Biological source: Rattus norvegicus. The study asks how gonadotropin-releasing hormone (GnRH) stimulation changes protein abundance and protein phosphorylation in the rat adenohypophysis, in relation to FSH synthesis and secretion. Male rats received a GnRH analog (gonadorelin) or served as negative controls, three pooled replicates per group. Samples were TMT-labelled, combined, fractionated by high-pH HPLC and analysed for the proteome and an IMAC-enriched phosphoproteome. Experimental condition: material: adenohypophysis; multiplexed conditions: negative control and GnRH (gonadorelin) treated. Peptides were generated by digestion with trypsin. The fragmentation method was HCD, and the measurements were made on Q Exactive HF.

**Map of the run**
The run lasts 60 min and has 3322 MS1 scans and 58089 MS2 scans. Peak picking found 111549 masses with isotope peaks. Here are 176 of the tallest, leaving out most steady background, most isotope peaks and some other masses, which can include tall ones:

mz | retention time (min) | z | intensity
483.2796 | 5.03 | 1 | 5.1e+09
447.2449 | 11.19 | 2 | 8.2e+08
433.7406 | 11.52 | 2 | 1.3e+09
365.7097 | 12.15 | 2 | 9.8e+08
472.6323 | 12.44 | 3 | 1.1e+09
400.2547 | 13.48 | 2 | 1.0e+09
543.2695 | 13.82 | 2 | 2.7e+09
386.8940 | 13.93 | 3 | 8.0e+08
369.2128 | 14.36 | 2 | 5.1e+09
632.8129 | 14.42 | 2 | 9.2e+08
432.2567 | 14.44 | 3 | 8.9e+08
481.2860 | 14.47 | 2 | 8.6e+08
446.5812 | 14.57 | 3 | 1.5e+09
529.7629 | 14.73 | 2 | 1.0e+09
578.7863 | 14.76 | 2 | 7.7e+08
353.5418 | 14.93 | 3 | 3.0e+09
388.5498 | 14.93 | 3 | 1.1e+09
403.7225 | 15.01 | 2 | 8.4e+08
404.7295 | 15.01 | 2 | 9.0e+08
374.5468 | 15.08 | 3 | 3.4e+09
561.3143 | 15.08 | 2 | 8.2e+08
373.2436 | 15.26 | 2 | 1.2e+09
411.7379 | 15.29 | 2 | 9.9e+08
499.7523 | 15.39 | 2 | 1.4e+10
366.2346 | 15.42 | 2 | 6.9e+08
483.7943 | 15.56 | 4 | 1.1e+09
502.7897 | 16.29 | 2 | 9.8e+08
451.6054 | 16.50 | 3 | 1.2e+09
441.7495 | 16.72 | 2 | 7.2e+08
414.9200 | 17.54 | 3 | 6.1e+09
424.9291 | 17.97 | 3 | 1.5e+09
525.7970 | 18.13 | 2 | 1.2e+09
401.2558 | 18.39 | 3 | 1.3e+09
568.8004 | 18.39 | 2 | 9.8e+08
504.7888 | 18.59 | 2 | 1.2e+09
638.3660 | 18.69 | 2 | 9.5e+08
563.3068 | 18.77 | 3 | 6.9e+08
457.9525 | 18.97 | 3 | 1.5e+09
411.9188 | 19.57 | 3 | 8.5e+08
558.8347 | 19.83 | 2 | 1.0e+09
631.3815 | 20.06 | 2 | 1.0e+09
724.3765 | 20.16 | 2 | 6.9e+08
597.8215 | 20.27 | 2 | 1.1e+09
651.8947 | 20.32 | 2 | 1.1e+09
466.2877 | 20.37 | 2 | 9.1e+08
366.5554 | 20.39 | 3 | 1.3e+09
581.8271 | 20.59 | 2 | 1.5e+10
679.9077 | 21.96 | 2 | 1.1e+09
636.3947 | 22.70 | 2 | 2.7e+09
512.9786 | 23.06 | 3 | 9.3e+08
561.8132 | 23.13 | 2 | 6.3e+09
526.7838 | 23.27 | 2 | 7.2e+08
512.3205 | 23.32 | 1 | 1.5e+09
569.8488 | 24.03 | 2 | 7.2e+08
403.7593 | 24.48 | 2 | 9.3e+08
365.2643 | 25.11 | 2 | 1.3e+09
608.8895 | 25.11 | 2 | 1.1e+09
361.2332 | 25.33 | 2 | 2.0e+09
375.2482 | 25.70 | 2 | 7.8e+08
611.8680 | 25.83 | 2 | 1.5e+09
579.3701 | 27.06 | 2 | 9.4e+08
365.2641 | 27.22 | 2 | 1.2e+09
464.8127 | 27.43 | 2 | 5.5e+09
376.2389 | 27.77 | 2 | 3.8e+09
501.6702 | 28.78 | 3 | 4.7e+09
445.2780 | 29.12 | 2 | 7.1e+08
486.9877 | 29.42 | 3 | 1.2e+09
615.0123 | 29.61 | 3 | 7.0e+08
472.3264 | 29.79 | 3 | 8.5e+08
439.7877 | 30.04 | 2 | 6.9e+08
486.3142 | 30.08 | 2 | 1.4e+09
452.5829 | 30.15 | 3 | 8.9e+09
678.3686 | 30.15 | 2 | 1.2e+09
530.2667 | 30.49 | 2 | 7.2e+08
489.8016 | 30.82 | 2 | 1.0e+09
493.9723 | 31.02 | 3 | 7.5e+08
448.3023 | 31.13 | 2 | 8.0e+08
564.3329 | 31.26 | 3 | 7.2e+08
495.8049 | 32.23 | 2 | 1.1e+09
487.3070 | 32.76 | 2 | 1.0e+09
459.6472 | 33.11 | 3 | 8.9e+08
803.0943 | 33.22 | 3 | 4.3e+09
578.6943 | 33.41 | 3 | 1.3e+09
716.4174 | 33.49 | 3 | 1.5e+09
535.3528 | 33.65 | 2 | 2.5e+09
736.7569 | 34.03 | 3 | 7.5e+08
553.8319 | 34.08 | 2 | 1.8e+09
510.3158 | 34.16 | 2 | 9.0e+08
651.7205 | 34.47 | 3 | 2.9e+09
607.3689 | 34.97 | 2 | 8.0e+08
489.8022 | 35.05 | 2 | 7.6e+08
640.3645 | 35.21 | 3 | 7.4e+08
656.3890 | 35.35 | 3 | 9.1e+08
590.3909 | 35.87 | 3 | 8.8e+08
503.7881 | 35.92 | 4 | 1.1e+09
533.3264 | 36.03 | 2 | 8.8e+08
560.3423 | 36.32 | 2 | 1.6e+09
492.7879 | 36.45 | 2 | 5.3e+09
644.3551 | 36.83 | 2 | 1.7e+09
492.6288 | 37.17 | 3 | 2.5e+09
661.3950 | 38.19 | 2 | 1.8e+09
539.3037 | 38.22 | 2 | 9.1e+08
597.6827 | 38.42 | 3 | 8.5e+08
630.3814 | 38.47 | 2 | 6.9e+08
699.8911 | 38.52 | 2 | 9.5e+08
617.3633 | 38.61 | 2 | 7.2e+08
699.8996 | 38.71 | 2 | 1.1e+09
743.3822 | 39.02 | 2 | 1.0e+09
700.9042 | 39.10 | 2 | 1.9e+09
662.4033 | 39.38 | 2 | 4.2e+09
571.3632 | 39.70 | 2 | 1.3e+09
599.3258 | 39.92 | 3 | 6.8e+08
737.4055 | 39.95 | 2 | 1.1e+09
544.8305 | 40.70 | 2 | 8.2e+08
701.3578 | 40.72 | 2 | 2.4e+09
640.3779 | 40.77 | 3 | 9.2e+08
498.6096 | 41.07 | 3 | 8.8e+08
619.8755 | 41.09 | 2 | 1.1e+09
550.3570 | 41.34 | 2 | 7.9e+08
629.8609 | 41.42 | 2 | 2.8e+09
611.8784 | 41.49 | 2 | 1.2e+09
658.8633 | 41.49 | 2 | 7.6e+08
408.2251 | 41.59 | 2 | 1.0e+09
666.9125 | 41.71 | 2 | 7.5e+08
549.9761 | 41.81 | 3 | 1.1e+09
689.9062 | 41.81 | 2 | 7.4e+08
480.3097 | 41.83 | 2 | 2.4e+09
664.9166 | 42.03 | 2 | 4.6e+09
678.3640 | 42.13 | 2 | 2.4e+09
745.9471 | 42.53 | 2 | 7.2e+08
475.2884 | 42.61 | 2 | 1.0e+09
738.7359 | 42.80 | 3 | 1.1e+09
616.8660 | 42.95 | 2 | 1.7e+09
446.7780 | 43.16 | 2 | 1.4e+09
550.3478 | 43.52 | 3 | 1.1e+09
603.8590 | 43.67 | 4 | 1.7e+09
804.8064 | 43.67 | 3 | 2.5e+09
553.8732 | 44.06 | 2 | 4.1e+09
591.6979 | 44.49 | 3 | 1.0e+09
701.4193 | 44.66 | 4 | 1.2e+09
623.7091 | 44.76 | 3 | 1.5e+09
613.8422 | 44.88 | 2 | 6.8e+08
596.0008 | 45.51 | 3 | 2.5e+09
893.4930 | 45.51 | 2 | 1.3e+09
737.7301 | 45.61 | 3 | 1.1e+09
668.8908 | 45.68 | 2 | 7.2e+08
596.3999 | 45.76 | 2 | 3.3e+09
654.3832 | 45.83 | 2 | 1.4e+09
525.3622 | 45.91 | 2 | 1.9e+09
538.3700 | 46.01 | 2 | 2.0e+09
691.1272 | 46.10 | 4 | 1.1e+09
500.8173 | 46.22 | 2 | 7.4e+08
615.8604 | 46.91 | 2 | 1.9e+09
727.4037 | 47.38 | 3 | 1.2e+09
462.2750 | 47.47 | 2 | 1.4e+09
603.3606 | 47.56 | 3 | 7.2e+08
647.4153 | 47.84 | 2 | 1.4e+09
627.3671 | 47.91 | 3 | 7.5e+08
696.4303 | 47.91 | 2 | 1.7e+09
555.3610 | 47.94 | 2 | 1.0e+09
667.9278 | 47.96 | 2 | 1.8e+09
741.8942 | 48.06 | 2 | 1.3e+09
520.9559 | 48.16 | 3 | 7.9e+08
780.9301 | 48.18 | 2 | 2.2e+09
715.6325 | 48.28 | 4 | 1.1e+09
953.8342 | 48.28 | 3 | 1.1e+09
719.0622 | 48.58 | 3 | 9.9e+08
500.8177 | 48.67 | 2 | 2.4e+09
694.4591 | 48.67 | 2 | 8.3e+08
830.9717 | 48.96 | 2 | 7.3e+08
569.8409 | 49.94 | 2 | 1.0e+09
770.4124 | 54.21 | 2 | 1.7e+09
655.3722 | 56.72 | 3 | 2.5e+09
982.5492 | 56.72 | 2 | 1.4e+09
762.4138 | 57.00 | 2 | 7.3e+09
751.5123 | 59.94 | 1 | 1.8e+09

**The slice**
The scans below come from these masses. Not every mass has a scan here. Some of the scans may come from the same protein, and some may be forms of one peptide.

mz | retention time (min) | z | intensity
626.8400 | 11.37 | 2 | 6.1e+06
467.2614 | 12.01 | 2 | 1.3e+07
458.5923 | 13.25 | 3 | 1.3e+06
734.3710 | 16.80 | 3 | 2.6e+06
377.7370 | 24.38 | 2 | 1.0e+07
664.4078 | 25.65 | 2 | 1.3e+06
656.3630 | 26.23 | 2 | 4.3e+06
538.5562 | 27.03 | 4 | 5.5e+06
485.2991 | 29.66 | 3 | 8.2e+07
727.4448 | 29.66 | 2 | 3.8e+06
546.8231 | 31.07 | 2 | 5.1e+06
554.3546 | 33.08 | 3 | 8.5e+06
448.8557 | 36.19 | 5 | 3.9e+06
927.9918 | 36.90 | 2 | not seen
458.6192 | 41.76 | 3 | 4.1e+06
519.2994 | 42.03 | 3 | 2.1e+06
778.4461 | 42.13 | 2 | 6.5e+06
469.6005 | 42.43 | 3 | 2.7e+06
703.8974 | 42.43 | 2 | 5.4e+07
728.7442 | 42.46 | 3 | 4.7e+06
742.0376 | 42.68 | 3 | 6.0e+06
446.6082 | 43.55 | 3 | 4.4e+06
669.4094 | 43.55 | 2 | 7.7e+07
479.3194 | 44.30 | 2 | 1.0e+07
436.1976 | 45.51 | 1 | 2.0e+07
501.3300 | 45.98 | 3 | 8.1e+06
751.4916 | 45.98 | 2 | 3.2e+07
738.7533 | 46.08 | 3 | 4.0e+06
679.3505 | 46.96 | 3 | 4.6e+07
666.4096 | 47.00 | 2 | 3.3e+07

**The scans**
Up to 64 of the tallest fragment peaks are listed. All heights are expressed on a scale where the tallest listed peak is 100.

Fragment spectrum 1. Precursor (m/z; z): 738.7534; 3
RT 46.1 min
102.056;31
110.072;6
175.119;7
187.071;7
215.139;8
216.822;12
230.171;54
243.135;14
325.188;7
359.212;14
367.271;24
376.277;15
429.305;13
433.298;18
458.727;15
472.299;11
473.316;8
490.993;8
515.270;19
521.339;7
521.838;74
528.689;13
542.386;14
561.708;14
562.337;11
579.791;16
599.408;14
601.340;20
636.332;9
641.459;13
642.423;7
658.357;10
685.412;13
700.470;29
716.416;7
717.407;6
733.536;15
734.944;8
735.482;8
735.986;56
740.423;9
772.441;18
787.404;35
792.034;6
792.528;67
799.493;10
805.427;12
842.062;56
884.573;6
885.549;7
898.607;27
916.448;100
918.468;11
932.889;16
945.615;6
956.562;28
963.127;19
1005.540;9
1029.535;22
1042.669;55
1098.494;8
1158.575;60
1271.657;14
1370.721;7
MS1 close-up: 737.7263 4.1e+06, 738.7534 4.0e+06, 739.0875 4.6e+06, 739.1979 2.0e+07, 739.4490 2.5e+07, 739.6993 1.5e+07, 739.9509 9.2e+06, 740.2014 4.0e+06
Peak labels: 102.056 [imm E]; 230.171 [whole tag]; 359.212 [b1]; 376.277 [y1]; 433.298 [y2]; 562.337 [y3]; 685.412 [b4]; 772.441 [b5]; 805.427 [y5]; 1005.540 [y7]
Plausible peptides:
1. [+229.1629]-EVVQSPLNISLNEEGK[+229.1629] (confidence 90%)
Source protein: Nucleoprotein TPR (Tpr, F1MA98)

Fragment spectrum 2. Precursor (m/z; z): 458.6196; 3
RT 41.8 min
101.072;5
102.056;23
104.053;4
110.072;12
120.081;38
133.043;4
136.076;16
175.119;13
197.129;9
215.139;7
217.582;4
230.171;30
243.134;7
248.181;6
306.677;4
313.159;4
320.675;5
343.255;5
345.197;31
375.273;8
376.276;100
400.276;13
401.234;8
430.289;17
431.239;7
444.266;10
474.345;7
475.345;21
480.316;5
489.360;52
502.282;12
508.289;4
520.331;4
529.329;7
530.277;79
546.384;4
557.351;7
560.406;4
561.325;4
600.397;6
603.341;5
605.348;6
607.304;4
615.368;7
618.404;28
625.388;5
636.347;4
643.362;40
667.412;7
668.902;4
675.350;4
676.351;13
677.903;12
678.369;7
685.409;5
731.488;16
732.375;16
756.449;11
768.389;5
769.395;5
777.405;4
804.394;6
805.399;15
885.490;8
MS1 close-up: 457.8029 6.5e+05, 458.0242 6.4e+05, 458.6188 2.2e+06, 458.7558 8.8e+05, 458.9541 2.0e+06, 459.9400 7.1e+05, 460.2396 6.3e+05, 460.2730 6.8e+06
Peak labels: 102.056 [imm E]; 215.139 [int(EI-CO)]; 230.171 [whole tag]; 243.134 [int(EI)]; 376.276 [y1]; 401.234 [b2]; 489.360 [y2]; 502.282 [a3]; 530.277 [b3]; 600.397 [y3-H2O]; 615.368 [a4]; 618.404 [y3]; 643.362 [b4]; 731.488 [y4]; 756.449 [b5]; 885.490 [b6]
Plausible peptides:
1. [+229.1629]-GNEILELK[+229.1629] (confidence 99%)
Source protein: Nucleoprotein TPR (Tpr, F1MA98)

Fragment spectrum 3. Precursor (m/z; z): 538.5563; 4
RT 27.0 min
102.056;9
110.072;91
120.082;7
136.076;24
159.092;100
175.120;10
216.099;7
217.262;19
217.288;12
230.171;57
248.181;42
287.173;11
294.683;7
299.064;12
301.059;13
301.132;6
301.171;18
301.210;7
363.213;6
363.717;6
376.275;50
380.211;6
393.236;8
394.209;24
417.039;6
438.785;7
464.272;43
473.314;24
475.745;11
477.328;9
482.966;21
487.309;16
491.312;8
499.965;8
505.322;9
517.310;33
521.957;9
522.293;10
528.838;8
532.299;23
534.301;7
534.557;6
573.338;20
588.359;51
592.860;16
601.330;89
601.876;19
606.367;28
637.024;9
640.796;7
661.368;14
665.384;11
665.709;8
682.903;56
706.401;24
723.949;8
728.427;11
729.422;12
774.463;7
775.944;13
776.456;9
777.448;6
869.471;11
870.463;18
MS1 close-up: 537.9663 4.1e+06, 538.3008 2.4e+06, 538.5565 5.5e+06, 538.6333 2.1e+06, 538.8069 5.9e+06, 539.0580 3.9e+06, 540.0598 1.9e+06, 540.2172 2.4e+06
Peak labels: 110.072 [imm H]; 136.076 [imm Y]; 159.092 [imm W]; 230.171 [whole tag]; 294.683 [y3++]; 301.171 [b3++]; 376.275 [y1]; 393.236 [b1]; 394.209 [b4++]; 464.272 [b2]; 473.314 [y4++]; 475.745 [b5++]; 491.312 [y2]; 521.957 [b8+++]; 522.293 [b8+++ iso1]; 534.301 [precursor-NH3++++]; 534.557 [precursor-NH3++++ iso1]; 573.338 [a3]; 588.359 [y3]; 592.860 [y6-NH3++]; 601.330 [b3]; 682.903 [y7++]; 775.944 [y8++]; 777.448 [int(YQQK[+229.1629])]
Plausible peptides:
1. [+229.1629]-YAHWYQQK[+229.1629]PDK[+229.1629] (confidence 99%)
Source protein: Ig-like domain-containing protein (A0ABK0LF01)

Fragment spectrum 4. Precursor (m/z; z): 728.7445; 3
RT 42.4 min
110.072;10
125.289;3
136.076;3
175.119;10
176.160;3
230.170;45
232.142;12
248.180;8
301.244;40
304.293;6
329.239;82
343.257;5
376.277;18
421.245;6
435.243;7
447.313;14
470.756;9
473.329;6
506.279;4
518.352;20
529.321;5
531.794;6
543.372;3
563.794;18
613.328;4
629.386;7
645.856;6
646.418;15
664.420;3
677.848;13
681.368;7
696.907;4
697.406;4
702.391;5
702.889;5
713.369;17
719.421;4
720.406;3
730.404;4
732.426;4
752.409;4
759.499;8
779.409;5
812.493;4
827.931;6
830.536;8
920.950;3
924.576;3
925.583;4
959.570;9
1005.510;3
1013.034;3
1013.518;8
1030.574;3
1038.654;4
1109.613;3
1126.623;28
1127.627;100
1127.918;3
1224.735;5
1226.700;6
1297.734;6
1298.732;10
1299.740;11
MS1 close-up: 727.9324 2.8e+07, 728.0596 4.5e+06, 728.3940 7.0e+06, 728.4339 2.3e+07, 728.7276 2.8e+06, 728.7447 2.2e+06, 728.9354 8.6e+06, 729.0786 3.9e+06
Peak labels: 110.072 [imm H]; 230.170 [whole tag]; 376.277 [y1]; 435.243 [b5++]; 447.313 [y2]; 470.756 [b6++]; 506.279 [b7++]; 518.352 [y3]; 563.794 [b8++]; 613.328 [b9++]; 629.386 [y4-NH3]; 646.418 [y4]; 677.848 [b10++]; 713.369 [b11++]; 732.426 [b4]; 759.499 [y5]; 830.536 [y6]; 959.570 [y7]; 1226.700 [y10-H2O]; 1297.734 [y11-H2O]; 1298.732 [y11-NH3]; 1299.740 [y11-NH3 iso1]
Plausible peptides:
1. [+229.1629]-ELM[+15.9949]LHAADVEALQAAK[+229.1629] (confidence 98%)
Source protein: Nucleoprotein TPR (Tpr, F1MA98)

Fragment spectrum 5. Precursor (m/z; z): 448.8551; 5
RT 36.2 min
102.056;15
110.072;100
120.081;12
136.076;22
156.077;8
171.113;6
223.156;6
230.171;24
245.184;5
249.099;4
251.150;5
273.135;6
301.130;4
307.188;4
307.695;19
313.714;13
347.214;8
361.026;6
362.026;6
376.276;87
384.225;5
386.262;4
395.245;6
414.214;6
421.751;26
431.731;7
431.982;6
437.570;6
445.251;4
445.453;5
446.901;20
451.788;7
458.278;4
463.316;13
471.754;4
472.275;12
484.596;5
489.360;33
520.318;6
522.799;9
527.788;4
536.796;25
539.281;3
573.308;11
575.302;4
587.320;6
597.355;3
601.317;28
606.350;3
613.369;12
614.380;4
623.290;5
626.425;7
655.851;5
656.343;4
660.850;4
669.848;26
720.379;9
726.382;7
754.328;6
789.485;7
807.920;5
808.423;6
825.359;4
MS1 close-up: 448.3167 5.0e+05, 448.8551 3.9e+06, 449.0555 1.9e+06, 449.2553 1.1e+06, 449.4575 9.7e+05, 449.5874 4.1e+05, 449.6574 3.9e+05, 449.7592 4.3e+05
Peak labels: 102.056 [imm E]; 110.072 [imm H]; 136.076 [imm Y]; 223.156 [int(HI-CO)]; 230.171 [whole tag]; 245.184 [y2++]; 251.150 [int(HI)]; 273.135 [int(YH-CO)]; 301.130 [int(YH)]; 307.695 [b3++]; 313.714 [y3++]; 347.214 [y6+++]; 376.276 [y1]; 395.245 [y4++]; 414.214 [int(HIY)]; 421.751 [b5++]; 445.251 [precursor-H2O^5]; 445.453 [precursor-NH3^5]; 446.901 [b9+++]; 451.788 [y5++]; 472.275 [b6++]; 484.596 [b10+++]; 489.360 [y2]; 520.318 [y6++]; 527.788 [b7-H2O++]; 536.796 [b7++]; 597.355 [b3-NH3]; 601.317 [b8++]; 614.380 [b3]; 626.425 [y3]; 669.848 [b9++]; 789.485 [y4]; 807.920 [b11++]; 808.423 [b11++ iso1]
Plausible peptides:
1. [+229.1629]-RIDLDTEEHIYHLK[+229.1629] (confidence 99%)
Source protein: Oxysterol-binding protein (Osbpl6, D4A0F3)

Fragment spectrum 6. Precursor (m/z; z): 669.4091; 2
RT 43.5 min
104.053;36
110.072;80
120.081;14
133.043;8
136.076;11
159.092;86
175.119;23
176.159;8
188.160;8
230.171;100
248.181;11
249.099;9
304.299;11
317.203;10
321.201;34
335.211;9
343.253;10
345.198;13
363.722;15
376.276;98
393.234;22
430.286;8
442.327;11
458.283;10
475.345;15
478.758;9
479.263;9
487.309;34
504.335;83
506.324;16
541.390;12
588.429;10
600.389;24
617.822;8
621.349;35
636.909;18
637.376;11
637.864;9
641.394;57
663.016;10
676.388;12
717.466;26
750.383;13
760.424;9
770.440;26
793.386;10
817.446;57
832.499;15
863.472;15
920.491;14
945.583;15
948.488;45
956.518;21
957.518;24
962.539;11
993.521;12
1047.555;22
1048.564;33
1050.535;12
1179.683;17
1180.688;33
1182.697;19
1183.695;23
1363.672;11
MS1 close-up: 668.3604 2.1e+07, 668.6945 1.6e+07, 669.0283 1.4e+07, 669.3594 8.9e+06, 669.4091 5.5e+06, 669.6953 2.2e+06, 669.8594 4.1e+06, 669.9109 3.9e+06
Peak labels: 136.076 [imm Y]; 230.171 [whole tag]; 376.276 [y1]; 393.234 [b1]; 475.345 [y2]; 588.429 [y3]; 621.349 [b3]; 717.466 [y4]; 750.383 [b4]; 832.499 [y5]; 863.472 [b5]; 945.583 [y6]; 962.539 [b6]
Plausible peptides:
1. [+229.1629]-YLDEIVK[+229.1629] (confidence 99%)
Source protein: Nucleoprotein TPR (Tpr, F1MA98)
Further peaks fit a co-eluting peptide: [+229.1629]-SLGLC[+57.0215]GMVWEHQK[+229.1629] [z=3] - 430.286 [b2]; 487.309 [b3]; 504.335 [y2]; 600.389 [b4]; 641.394 [y3]; 760.424 [b5]; 770.440 [y4]; 817.446 [b6]; 948.488 [b7]; 956.518 [y5]; 1047.555 [b8]

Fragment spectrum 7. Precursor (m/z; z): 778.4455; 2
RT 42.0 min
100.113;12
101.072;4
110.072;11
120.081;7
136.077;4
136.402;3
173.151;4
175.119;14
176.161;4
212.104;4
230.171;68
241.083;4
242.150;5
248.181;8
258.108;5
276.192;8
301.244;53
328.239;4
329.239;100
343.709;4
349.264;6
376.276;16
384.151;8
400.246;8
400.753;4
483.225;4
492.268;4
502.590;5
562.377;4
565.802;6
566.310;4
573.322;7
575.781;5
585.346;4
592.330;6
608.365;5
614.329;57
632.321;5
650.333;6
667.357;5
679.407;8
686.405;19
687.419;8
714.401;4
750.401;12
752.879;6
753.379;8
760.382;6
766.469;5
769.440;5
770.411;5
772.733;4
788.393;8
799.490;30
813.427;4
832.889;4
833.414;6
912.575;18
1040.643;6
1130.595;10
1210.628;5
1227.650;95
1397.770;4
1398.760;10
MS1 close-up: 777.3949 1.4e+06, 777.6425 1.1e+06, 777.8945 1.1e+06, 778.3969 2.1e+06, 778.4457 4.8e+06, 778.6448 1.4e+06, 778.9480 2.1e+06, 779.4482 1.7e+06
Peak labels: 175.119 [y1]; 230.171 [whole tag]; 301.244 [a1]; 329.239 [b1]; 565.802 [y10++]; 614.329 [y11++]; 769.440 [precursor-H2O++]; 1130.595 [y10]; 1210.628 [y11-NH3]; 1227.650 [y11]
Plausible peptides:
1. [+229.1629]-VPPTVTNAVSWR (confidence 90%)
Source protein: AP-1 complex subunit mu-2 (Ap1m2, D3ZRP6)

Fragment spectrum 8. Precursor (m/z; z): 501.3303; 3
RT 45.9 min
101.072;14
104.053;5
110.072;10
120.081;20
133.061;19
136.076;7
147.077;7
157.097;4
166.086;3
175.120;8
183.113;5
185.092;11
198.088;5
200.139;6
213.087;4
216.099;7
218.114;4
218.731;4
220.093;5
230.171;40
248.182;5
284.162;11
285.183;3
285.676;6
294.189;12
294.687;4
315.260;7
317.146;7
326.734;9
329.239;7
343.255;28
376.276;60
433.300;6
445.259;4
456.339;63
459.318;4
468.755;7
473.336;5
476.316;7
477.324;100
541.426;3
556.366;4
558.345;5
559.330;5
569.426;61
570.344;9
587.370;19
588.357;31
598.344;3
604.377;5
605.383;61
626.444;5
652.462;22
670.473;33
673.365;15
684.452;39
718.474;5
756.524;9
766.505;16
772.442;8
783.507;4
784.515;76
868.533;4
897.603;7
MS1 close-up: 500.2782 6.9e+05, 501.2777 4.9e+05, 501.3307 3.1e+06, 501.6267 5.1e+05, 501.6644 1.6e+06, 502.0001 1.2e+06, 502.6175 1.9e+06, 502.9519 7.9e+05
Peak labels: 101.072 [imm Q]; 198.088 [int(TN-H2O)]; 216.099 [int(TN)]; 230.171 [whole tag]; 294.189 [y3-H2O++]; 315.260 [a1]; 343.255 [b1]; 376.276 [y1]; 456.339 [b2]; 459.318 [y2-H2O]; 477.324 [y2]; 541.426 [a3]; 569.426 [b3]; 587.370 [y3-H2O]; 588.357 [y3-NH3]; 605.383 [y3]; 652.462 [b4-H2O]; 670.473 [b4]; 718.474 [y4]; 756.524 [a5]; 766.505 [b5-H2O]; 784.515 [b5]; 897.603 [b6]
Plausible peptides:
1. [+229.1629]-ILLTNIQTK[+229.1629] (confidence 99%)
Source protein: Bifunctional coenzyme A synthase (Coasy, Q5XIA5)

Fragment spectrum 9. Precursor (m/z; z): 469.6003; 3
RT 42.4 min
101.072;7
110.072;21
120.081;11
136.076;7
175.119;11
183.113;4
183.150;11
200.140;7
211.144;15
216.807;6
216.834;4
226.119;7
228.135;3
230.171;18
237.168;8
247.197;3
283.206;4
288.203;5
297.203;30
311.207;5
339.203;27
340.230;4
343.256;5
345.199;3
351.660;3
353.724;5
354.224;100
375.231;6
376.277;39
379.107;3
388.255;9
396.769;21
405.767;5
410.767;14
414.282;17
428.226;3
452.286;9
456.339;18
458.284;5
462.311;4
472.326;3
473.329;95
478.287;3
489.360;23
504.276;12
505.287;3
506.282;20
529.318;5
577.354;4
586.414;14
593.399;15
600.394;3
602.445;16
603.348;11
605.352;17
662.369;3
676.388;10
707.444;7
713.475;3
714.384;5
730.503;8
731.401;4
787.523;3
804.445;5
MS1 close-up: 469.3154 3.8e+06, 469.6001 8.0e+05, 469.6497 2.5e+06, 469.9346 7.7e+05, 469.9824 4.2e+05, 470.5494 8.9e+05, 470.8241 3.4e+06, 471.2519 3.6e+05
Peak labels: 101.072 [imm Q]; 120.081 [imm F]; 175.119 [y1]; 230.171 [whole tag]; 288.203 [y2]; 375.231 [y3]; 478.287 [a2]; 504.276 [y4]; 506.282 [b2]; 577.354 [a3]; 603.348 [y5]; 605.352 [b3]; 676.388 [b4]; 714.384 [y6-NH3]; 731.401 [y6]; 804.445 [b5]
Plausible peptides:
1. [+229.1629]-FEVAQVESLR (confidence 99%)
Source protein: Nucleoprotein TPR (Tpr, F1MA98)

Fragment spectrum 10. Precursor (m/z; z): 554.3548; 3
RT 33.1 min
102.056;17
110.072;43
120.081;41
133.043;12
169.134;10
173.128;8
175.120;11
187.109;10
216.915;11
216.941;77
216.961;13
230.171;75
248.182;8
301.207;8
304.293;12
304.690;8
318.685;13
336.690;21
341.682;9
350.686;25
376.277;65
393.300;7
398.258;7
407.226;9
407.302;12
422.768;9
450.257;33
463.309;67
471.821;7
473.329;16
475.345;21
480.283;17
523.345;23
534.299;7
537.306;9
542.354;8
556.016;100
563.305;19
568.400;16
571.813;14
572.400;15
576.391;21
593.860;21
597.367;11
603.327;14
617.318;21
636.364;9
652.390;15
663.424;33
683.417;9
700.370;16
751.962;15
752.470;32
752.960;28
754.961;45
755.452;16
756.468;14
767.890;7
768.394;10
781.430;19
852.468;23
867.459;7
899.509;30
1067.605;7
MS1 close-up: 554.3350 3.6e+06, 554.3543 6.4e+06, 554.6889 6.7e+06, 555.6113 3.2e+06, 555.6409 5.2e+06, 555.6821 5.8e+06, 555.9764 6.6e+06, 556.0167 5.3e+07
Peak labels: 102.056 [imm E]; 230.171 [whole tag]; 376.277 [y1]; 407.302 [b3++]; 463.309 [b4-NH3++]; 471.821 [b4++]; 475.345 [y2]; 593.860 [b6++]
Plausible peptides:
1. [+229.1629]-K[+229.1629]LLEEDVK[+229.1629] (confidence 90%)
Source protein: Nucleoprotein TPR (Tpr, F1MA98)

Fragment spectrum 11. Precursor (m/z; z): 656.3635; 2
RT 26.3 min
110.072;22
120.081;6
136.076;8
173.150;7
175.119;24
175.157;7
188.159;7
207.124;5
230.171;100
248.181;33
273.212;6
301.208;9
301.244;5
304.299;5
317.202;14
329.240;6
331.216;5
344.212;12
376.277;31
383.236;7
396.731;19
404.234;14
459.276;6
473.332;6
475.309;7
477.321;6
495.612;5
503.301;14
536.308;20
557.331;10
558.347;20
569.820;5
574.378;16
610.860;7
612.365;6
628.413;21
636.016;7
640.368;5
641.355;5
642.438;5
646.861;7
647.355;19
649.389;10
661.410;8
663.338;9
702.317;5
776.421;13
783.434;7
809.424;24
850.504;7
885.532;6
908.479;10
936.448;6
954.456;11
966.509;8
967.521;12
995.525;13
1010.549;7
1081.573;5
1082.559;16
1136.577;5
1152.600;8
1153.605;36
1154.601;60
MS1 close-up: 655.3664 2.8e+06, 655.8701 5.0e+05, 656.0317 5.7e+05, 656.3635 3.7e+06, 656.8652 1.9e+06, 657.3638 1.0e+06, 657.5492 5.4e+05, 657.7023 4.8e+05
Peak labels: 230.171 [whole tag]; 317.202 [b1]; 376.277 [y1]; 404.234 [b2]; 475.309 [a3]; 503.301 [b3]; 536.308 [y2]; 647.355 [precursor-H2O++]; 649.389 [y3]; 663.338 [b4]; 776.421 [b5]; 809.424 [y4]; 908.479 [y5]; 936.448 [b6]; 995.525 [y6]
Plausible peptides:
1. [+229.1629]-SSVC[+57.0215]IC[+57.0215]K[+229.1629] (confidence 99%)
Source protein: Oxysterol-binding protein (Osbpl6, D4A0F3)

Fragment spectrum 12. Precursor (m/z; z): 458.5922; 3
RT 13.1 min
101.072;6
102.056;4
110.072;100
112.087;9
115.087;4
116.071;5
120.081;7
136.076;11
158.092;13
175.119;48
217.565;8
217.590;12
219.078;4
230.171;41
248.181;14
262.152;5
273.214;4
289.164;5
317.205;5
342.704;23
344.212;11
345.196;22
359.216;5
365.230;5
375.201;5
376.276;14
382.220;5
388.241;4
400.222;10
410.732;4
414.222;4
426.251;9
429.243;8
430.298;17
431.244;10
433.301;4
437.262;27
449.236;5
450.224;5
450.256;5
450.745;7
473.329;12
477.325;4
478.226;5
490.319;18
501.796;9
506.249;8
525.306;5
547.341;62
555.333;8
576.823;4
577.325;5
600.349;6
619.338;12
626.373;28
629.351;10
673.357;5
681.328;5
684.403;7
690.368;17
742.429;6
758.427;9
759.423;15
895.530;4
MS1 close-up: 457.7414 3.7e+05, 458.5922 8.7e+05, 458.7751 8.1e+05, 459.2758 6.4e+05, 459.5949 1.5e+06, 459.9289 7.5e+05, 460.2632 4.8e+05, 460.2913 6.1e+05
Peak labels: 102.056 [imm E]; 110.072 [imm H]; 230.171 [whole tag]; 342.704 [y5++]; 359.216 [b1]; 376.276 [y1]; 414.222 [b5++]; 426.251 [y7-NH3++]; 433.301 [y2]; 437.262 [precursor-CH4SO+++]; 490.319 [y3]; 506.249 [b2]; 547.341 [y4]; 555.333 [b3-CH4SO]; 619.338 [b3]; 626.373 [b4-CH4SO]; 684.403 [y5]; 690.368 [b4]
Plausible peptides:
1. [+229.1629]-EM[+15.9949]LAHGGGK[+229.1629] (confidence 99%)
Source protein: Mitochondrial intermediate peptidase (Mipep, Q01992)

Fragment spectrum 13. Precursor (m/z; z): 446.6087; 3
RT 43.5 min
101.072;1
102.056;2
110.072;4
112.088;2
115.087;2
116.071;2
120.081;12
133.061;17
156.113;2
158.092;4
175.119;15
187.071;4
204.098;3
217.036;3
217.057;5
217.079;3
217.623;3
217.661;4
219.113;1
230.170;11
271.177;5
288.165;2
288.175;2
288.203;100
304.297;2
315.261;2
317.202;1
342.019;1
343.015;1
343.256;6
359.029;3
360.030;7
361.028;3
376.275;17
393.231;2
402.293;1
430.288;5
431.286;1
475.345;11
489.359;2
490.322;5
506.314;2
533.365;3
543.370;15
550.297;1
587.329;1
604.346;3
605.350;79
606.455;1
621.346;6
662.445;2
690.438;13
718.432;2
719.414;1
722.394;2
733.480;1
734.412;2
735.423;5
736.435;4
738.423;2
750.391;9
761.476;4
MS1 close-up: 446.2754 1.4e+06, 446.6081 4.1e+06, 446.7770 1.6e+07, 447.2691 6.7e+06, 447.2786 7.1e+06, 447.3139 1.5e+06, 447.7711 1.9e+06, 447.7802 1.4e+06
Same neutral mass as scan 6, at another charge and at about the same time. The peaks in common include scan 6's b1, b3, b4, y1 and y2.
Peak labels: 102.056 [imm E]; 230.170 [whole tag]; 376.275 [y1]; 393.231 [b1]; 475.345 [y2]; 506.314 [b2]; 621.346 [b3]; 722.394 [a4]; 750.391 [b4]
Plausible peptides:
1. [+229.1629]-YLDEIVK[+229.1629] (confidence 90%)
Source protein: Nucleoprotein TPR (Tpr, F1MA98)

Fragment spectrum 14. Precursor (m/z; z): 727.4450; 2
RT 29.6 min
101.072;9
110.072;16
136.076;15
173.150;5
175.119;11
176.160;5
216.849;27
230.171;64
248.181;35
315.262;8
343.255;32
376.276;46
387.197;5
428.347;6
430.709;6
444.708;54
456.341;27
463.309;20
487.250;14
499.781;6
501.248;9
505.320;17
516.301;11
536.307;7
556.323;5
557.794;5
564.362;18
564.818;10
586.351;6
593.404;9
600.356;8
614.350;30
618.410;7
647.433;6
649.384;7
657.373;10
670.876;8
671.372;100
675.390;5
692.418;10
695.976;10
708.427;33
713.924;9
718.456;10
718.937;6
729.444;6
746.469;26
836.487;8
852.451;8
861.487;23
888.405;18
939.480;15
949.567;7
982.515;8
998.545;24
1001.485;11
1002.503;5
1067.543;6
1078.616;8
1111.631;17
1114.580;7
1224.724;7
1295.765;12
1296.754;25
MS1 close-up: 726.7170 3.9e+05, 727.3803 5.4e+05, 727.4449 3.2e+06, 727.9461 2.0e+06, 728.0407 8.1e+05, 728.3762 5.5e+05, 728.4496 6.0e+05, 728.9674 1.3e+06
Peak labels: 101.072 [imm Q]; 110.072 [imm H]; 230.171 [whole tag]; 315.262 [a1]; 343.255 [b1]; 376.276 [y1]; 428.347 [a2]; 456.341 [b2]; 499.781 [y6++]; 505.320 [y2]; 556.323 [y7++]; 593.404 [b3]; 618.410 [y3]; 708.427 [b4]; 718.937 [precursor-NH3++]; 729.444 [y4-NH3]; 746.469 [y4]; 836.487 [b5]; 861.487 [y5]; 949.567 [b6]; 998.545 [y6]; 1078.616 [b7]; 1111.631 [y7]
Plausible peptides:
1. [+229.1629]-LLHDQIEK[+229.1629] (confidence 99%)
Source protein: Nucleoprotein TPR (Tpr, F1MA98)

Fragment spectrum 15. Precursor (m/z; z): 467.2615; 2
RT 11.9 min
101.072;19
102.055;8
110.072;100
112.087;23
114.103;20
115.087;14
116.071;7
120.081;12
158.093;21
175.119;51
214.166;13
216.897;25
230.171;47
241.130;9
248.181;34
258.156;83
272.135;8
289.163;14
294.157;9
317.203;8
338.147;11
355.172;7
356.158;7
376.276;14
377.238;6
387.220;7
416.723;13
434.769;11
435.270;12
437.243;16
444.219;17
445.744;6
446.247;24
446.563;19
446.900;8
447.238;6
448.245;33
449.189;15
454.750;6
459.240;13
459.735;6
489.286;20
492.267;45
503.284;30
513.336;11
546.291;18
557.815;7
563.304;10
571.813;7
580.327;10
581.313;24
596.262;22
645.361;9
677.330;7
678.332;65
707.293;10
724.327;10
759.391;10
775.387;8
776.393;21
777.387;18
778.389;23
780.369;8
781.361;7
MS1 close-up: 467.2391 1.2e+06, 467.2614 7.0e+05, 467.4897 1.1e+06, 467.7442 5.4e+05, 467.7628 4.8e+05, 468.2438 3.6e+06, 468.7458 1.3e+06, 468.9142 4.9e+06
Peak labels: 112.087 [imm R-NH3]; 158.093 [y1-NH3]; 175.119 [y1]; 230.171 [whole tag]; 272.135 [y2-NH3]; 289.163 [y2]; 546.291 [b4]; 645.361 [b5]
Plausible peptides:
1. [+229.1629]-GGMAVNR (confidence 90%)
Source protein: Bifunctional coenzyme A synthase (Coasy, Q5XIA5)

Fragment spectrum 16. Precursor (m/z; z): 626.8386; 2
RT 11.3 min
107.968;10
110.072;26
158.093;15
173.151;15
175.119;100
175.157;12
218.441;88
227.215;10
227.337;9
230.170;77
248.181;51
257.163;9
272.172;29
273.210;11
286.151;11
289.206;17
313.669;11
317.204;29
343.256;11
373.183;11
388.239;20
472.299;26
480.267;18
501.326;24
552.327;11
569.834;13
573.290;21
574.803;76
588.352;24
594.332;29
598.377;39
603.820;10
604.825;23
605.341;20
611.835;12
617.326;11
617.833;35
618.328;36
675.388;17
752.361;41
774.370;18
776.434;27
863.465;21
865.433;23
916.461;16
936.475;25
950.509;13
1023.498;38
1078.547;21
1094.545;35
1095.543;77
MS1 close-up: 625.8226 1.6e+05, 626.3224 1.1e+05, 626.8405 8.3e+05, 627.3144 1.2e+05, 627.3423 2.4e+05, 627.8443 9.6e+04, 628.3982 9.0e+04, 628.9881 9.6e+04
Peak labels: 158.093 [y1-NH3]; 175.119 [y1]; 230.170 [whole tag]; 286.151 [y2-NH3]; 289.206 [a1]; 317.204 [b1]; 373.183 [y3-NH3]; 388.239 [b2]; 501.326 [b3]; 588.352 [b4]; 617.833 [precursor-H2O++]; 618.328 [precursor-NH3++]; 675.388 [b5]; 752.361 [y7]; 776.434 [b6]; 863.465 [b7]; 865.433 [y8]; 936.475 [y9]; 950.509 [b8]; 1078.547 [b9]
Plausible peptides:
1. [+229.1629]-SALSSTSSQR (confidence 99%)
Source protein: Oxysterol-binding protein (Osbpl6, D4A0F3)

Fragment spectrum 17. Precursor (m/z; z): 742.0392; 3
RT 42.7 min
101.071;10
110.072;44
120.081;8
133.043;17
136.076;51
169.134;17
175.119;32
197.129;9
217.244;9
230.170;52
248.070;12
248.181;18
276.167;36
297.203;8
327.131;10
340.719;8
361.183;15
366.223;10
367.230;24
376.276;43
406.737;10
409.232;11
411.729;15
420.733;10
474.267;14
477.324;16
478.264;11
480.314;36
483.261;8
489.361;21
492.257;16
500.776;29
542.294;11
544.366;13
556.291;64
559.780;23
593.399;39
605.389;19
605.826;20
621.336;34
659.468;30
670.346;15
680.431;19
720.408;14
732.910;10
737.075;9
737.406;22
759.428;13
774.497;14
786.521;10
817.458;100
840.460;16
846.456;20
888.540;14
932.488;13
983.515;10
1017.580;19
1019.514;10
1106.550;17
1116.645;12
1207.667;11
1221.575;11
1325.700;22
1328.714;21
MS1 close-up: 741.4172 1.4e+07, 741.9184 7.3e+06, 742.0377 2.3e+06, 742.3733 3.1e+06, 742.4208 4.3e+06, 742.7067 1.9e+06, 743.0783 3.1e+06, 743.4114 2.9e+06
Peak labels: 110.072 [imm H]; 120.081 [imm F]; 133.043 [imm C(cam)]; 136.076 [imm Y]; 169.134 [int(PV-CO)]; 175.119 [y1]; 197.129 [int(PV)]; 230.170 [whole tag]; 248.070 [int(SC[+57.0215])]; 297.203 [b3++]; 340.719 [b4++]; 361.183 [y3]; 367.230 [b1]; 409.232 [y7++]; 411.729 [b5-H2O++]; 420.733 [b5++]; 474.267 [y4]; 480.314 [b2]; 559.780 [b7++]; 593.399 [b3]; 621.336 [y5]; 680.431 [b4]; 720.408 [y6]; 817.458 [y7]; 840.460 [b5]; 932.488 [y8]; 1019.514 [y9]; 1106.550 [y10]; 1221.575 [y11]
Plausible peptides:
1. [+229.1629]-HLLSC[+57.0215]YDSSDPVFLGER (confidence 99%)
Source protein: Beta 3-glucosyltransferase (B3glct, A0ABK0LW29)

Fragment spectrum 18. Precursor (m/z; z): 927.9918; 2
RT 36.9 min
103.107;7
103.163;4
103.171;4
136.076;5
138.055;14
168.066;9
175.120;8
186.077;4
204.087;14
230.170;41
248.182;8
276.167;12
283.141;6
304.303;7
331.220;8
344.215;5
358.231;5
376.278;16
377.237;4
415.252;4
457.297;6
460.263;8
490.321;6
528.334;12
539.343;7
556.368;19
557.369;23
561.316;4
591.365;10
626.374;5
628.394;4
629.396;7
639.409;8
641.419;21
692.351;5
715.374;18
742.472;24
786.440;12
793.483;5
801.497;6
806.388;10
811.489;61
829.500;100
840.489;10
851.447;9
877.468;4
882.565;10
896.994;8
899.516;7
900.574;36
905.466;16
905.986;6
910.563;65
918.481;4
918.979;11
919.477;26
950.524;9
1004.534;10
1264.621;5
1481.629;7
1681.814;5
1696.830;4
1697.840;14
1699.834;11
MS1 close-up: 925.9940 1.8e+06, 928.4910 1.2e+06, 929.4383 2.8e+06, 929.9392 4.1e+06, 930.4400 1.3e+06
Peak labels: 230.170 [whole tag]; 331.220 [b1]; 376.278 [y1]; 460.263 [b2]; 490.321 [y2]; 561.316 [b3]; 591.365 [y3]; 692.351 [b4]; 851.447 [y5]; 877.468 [a6]; 905.466 [b6]; 919.477 [precursor-NH3++]; 950.524 [y6]; 1004.534 [b7]; 1264.621 [b9]
Plausible peptides:
1. [+229.1629]-TETMNVVMETNK[+229.1629] (confidence 99%)
Source protein: Nucleoprotein TPR (Tpr, F1MA98)

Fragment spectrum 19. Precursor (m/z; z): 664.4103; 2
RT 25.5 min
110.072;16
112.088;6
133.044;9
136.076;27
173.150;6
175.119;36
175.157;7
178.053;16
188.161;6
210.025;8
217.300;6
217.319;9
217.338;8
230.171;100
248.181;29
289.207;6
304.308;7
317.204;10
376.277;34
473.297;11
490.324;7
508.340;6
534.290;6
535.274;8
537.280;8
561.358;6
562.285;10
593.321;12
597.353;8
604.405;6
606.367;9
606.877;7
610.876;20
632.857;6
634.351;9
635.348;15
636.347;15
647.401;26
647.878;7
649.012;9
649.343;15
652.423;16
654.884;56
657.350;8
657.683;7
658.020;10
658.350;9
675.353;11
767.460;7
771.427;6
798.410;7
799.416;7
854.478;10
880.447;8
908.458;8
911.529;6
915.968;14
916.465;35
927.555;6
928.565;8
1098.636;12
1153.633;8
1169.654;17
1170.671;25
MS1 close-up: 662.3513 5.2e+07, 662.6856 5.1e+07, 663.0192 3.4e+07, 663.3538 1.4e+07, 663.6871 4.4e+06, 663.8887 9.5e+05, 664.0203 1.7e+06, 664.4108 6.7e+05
Peak labels: 230.171 [whole tag]; 376.277 [y1]; 473.297 [y2-NH3]; 490.324 [y2]; 561.358 [y3]; 597.353 [b4]; 767.460 [b6]; 927.555 [y7-NH3]
Plausible peptides:
1. [+229.1629]-PGVNAVANK[+229.1629] (confidence 65%)
Source protein: Myotubularin (Mtm1, Q6AXQ4), if the peptide is right

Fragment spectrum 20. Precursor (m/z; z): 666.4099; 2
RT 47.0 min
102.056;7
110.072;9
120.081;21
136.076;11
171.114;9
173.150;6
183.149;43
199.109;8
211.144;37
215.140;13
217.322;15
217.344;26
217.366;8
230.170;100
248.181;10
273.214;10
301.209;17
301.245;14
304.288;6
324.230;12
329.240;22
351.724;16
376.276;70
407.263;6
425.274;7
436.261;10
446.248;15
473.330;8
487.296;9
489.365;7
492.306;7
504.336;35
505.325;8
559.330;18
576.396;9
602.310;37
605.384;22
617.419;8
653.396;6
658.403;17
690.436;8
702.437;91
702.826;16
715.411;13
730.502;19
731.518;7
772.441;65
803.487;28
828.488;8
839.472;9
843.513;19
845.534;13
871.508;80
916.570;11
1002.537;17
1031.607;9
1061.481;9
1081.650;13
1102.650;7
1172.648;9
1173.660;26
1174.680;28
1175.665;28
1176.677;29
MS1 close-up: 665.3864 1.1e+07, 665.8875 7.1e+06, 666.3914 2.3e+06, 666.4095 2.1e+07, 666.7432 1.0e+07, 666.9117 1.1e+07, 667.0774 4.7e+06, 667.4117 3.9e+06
Peak labels: 230.170 [whole tag]; 273.214 [a1]; 301.209 [b1]; 376.276 [y1]; 504.336 [y2]; 602.310 [b3]; 617.419 [y3]; 715.411 [b4]; 730.502 [y4]; 828.488 [b5]; 845.534 [y5]; 1031.607 [y6]
Plausible peptides:
1. [+229.1629]-AWDLLQK[+229.1629] (confidence 99%)
Source protein: Bifunctional coenzyme A synthase (Coasy, Q5XIA5)

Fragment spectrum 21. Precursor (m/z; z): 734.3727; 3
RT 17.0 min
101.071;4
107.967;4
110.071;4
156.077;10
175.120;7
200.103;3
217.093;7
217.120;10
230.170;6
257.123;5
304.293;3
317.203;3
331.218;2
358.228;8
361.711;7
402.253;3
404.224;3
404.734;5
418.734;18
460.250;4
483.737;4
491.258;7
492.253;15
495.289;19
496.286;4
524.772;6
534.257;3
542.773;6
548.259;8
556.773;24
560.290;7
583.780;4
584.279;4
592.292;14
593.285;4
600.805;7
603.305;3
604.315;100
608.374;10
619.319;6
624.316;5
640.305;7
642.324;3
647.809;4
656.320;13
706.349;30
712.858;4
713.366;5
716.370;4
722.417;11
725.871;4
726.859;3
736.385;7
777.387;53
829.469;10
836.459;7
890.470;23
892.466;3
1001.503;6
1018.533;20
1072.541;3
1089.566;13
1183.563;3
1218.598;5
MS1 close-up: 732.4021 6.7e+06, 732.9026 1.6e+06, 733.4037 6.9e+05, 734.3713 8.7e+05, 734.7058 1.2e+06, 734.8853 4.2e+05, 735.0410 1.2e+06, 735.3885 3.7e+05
Peak labels: 101.071 [imm Q]; 110.071 [imm H]; 175.120 [y1]; 200.103 [int(AQ)]; 230.170 [whole tag]; 358.228 [b1]; 361.711 [b4++]; 404.224 [y3]; 418.734 [b5++]; 483.737 [b6-NH3++]; 491.258 [y4]; 492.253 [b6++]; 495.289 [b2]; 548.259 [b7-NH3++]; 556.773 [b7++]; 583.780 [b8-NH3++]; 584.279 [b8-NH3++ iso1]; 592.292 [b8++]; 600.805 [y11-H2O++]; 608.374 [b3]; 619.319 [y5]; 647.809 [b9-NH3++]; 656.320 [b9++]; 706.349 [y6]; 712.858 [b10++]; 713.366 [b10++ iso1]; 722.417 [b4]; 777.387 [y7]; 836.459 [b5]; 890.470 [y8]; 1001.503 [y9-NH3]; 1018.533 [y9]; 1072.541 [y10-NH3]; 1089.566 [y10]
Plausible peptides:
1. [+229.1629]-QHLNNM[+15.9949]EAQLASQSTQR (confidence 99%)
Source protein: Nucleoprotein TPR (Tpr, F1MA98)

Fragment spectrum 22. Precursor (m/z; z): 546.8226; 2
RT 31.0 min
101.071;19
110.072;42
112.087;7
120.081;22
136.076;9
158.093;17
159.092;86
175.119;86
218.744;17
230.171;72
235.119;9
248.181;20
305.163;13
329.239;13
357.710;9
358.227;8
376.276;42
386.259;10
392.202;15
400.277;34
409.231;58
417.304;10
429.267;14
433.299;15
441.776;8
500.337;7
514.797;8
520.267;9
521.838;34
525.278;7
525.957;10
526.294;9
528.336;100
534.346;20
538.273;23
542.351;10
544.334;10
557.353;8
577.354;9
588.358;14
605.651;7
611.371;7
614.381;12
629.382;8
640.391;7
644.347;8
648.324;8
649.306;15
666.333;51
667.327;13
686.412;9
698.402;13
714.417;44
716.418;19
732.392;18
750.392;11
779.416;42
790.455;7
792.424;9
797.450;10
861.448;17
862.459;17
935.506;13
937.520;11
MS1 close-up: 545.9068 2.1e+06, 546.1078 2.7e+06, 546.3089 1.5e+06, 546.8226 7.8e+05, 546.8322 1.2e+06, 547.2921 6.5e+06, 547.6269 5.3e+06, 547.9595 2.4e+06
Peak labels: 101.071 [imm Q]; 112.087 [imm R-NH3]; 120.081 [imm F]; 158.093 [y1-NH3]; 175.119 [y1]; 230.171 [whole tag]; 577.354 [b3]; 732.392 [y6-H2O]; 750.392 [y6]; 790.455 [b5]
Plausible peptides:
1. [+229.1629]-ISFVNQR (confidence 90%)
Source protein: Myotubularin (Mtm1, Q6AXQ4)
Further peaks fit a co-eluting peptide: [+229.1629]-VAQWM[+15.9949]IQEPHR [z=3] - 400.277 [b2]; 409.231 [y3]; 528.336 [b3]; 538.273 [y4]; 666.333 [y5]; 714.417 [b4]; 779.416 [y6]; 861.448 [b5]

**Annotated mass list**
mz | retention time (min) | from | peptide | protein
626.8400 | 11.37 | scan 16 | [+229.1629]-SALSSTSSQR | Osbpl6
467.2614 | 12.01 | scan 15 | [+229.1629]-GGMAVNR | Coasy
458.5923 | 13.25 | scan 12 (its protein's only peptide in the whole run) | [+229.1629]-EM[+15.9949]LAHGGGK[+229.1629] | Mipep (rests on one peptide)
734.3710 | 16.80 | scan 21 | [+229.1629]-QHLNNM[+15.9949]EAQLASQSTQR | Tpr
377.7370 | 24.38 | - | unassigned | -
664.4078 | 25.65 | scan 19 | [+229.1629]-PGVNAVANK[+229.1629] (uncertain) | Mtm1, if the peptide is right
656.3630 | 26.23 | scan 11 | [+229.1629]-SSVC[+57.0215]IC[+57.0215]K[+229.1629] | Osbpl6
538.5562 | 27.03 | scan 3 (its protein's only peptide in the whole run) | [+229.1629]-YAHWYQQK[+229.1629]PDK[+229.1629] | Ig-like domain-containing protein (A0ABK0LF01) (rests on one peptide)
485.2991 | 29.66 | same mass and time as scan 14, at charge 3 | [+229.1629]-LLHDQIEK[+229.1629] | Tpr
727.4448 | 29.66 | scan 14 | [+229.1629]-LLHDQIEK[+229.1629] | Tpr
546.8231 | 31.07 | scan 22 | [+229.1629]-ISFVNQR | Mtm1
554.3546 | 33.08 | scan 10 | [+229.1629]-K[+229.1629]LLEEDVK[+229.1629] | Tpr
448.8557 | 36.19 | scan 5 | [+229.1629]-RIDLDTEEHIYHLK[+229.1629] | Osbpl6
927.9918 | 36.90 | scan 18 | [+229.1629]-TETMNVVMETNK[+229.1629] | Tpr
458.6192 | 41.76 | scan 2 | [+229.1629]-GNEILELK[+229.1629] | Tpr
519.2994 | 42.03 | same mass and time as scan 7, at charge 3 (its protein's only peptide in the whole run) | [+229.1629]-VPPTVTNAVSWR | Ap1m2 (rests on one peptide)
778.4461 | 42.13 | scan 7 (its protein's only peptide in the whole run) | [+229.1629]-VPPTVTNAVSWR | Ap1m2 (rests on one peptide)
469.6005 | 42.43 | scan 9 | [+229.1629]-FEVAQVESLR | Tpr
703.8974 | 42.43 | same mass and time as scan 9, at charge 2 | [+229.1629]-FEVAQVESLR | Tpr
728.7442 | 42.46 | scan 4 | [+229.1629]-ELM[+15.9949]LHAADVEALQAAK[+229.1629] | Tpr
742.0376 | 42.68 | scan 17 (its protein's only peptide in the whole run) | [+229.1629]-HLLSC[+57.0215]YDSSDPVFLGER | B3glct (rests on one peptide)
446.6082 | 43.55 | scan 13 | [+229.1629]-YLDEIVK[+229.1629] | Tpr
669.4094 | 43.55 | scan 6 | [+229.1629]-YLDEIVK[+229.1629] | Tpr
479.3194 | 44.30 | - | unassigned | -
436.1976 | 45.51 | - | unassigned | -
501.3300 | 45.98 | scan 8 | [+229.1629]-ILLTNIQTK[+229.1629] | Coasy
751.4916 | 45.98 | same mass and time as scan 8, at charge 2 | [+229.1629]-ILLTNIQTK[+229.1629] | Coasy
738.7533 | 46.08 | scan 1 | [+229.1629]-EVVQSPLNISLNEEGK[+229.1629] | Tpr
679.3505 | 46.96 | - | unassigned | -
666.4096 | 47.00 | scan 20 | [+229.1629]-AWDLLQK[+229.1629] | Coasy

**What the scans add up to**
- Scans 1, 2, 4, 6, 9, 10, 13, 14, 18 and 21: 9 peptides of Nucleoprotein TPR (Tpr, F1MA98). These scans cover residues 216-223, 422-428, 906-922, 1085-1100, 1158-1165, 1176-1191, 1214-1223, 1266-1277 and 1326-1333 of its 2360 residues.
- Scans 5, 11 and 16: 3 peptides of Oxysterol-binding protein (Osbpl6, D4A0F3). These scans cover residues 21-30, 149-162 and 789-795 of its 967 residues.
- Scans 8, 15 and 20: 3 peptides of Bifunctional coenzyme A synthase (Coasy, Q5XIA5). These scans cover residues 85-93, 293-299 and 547-553 of its 563 residues.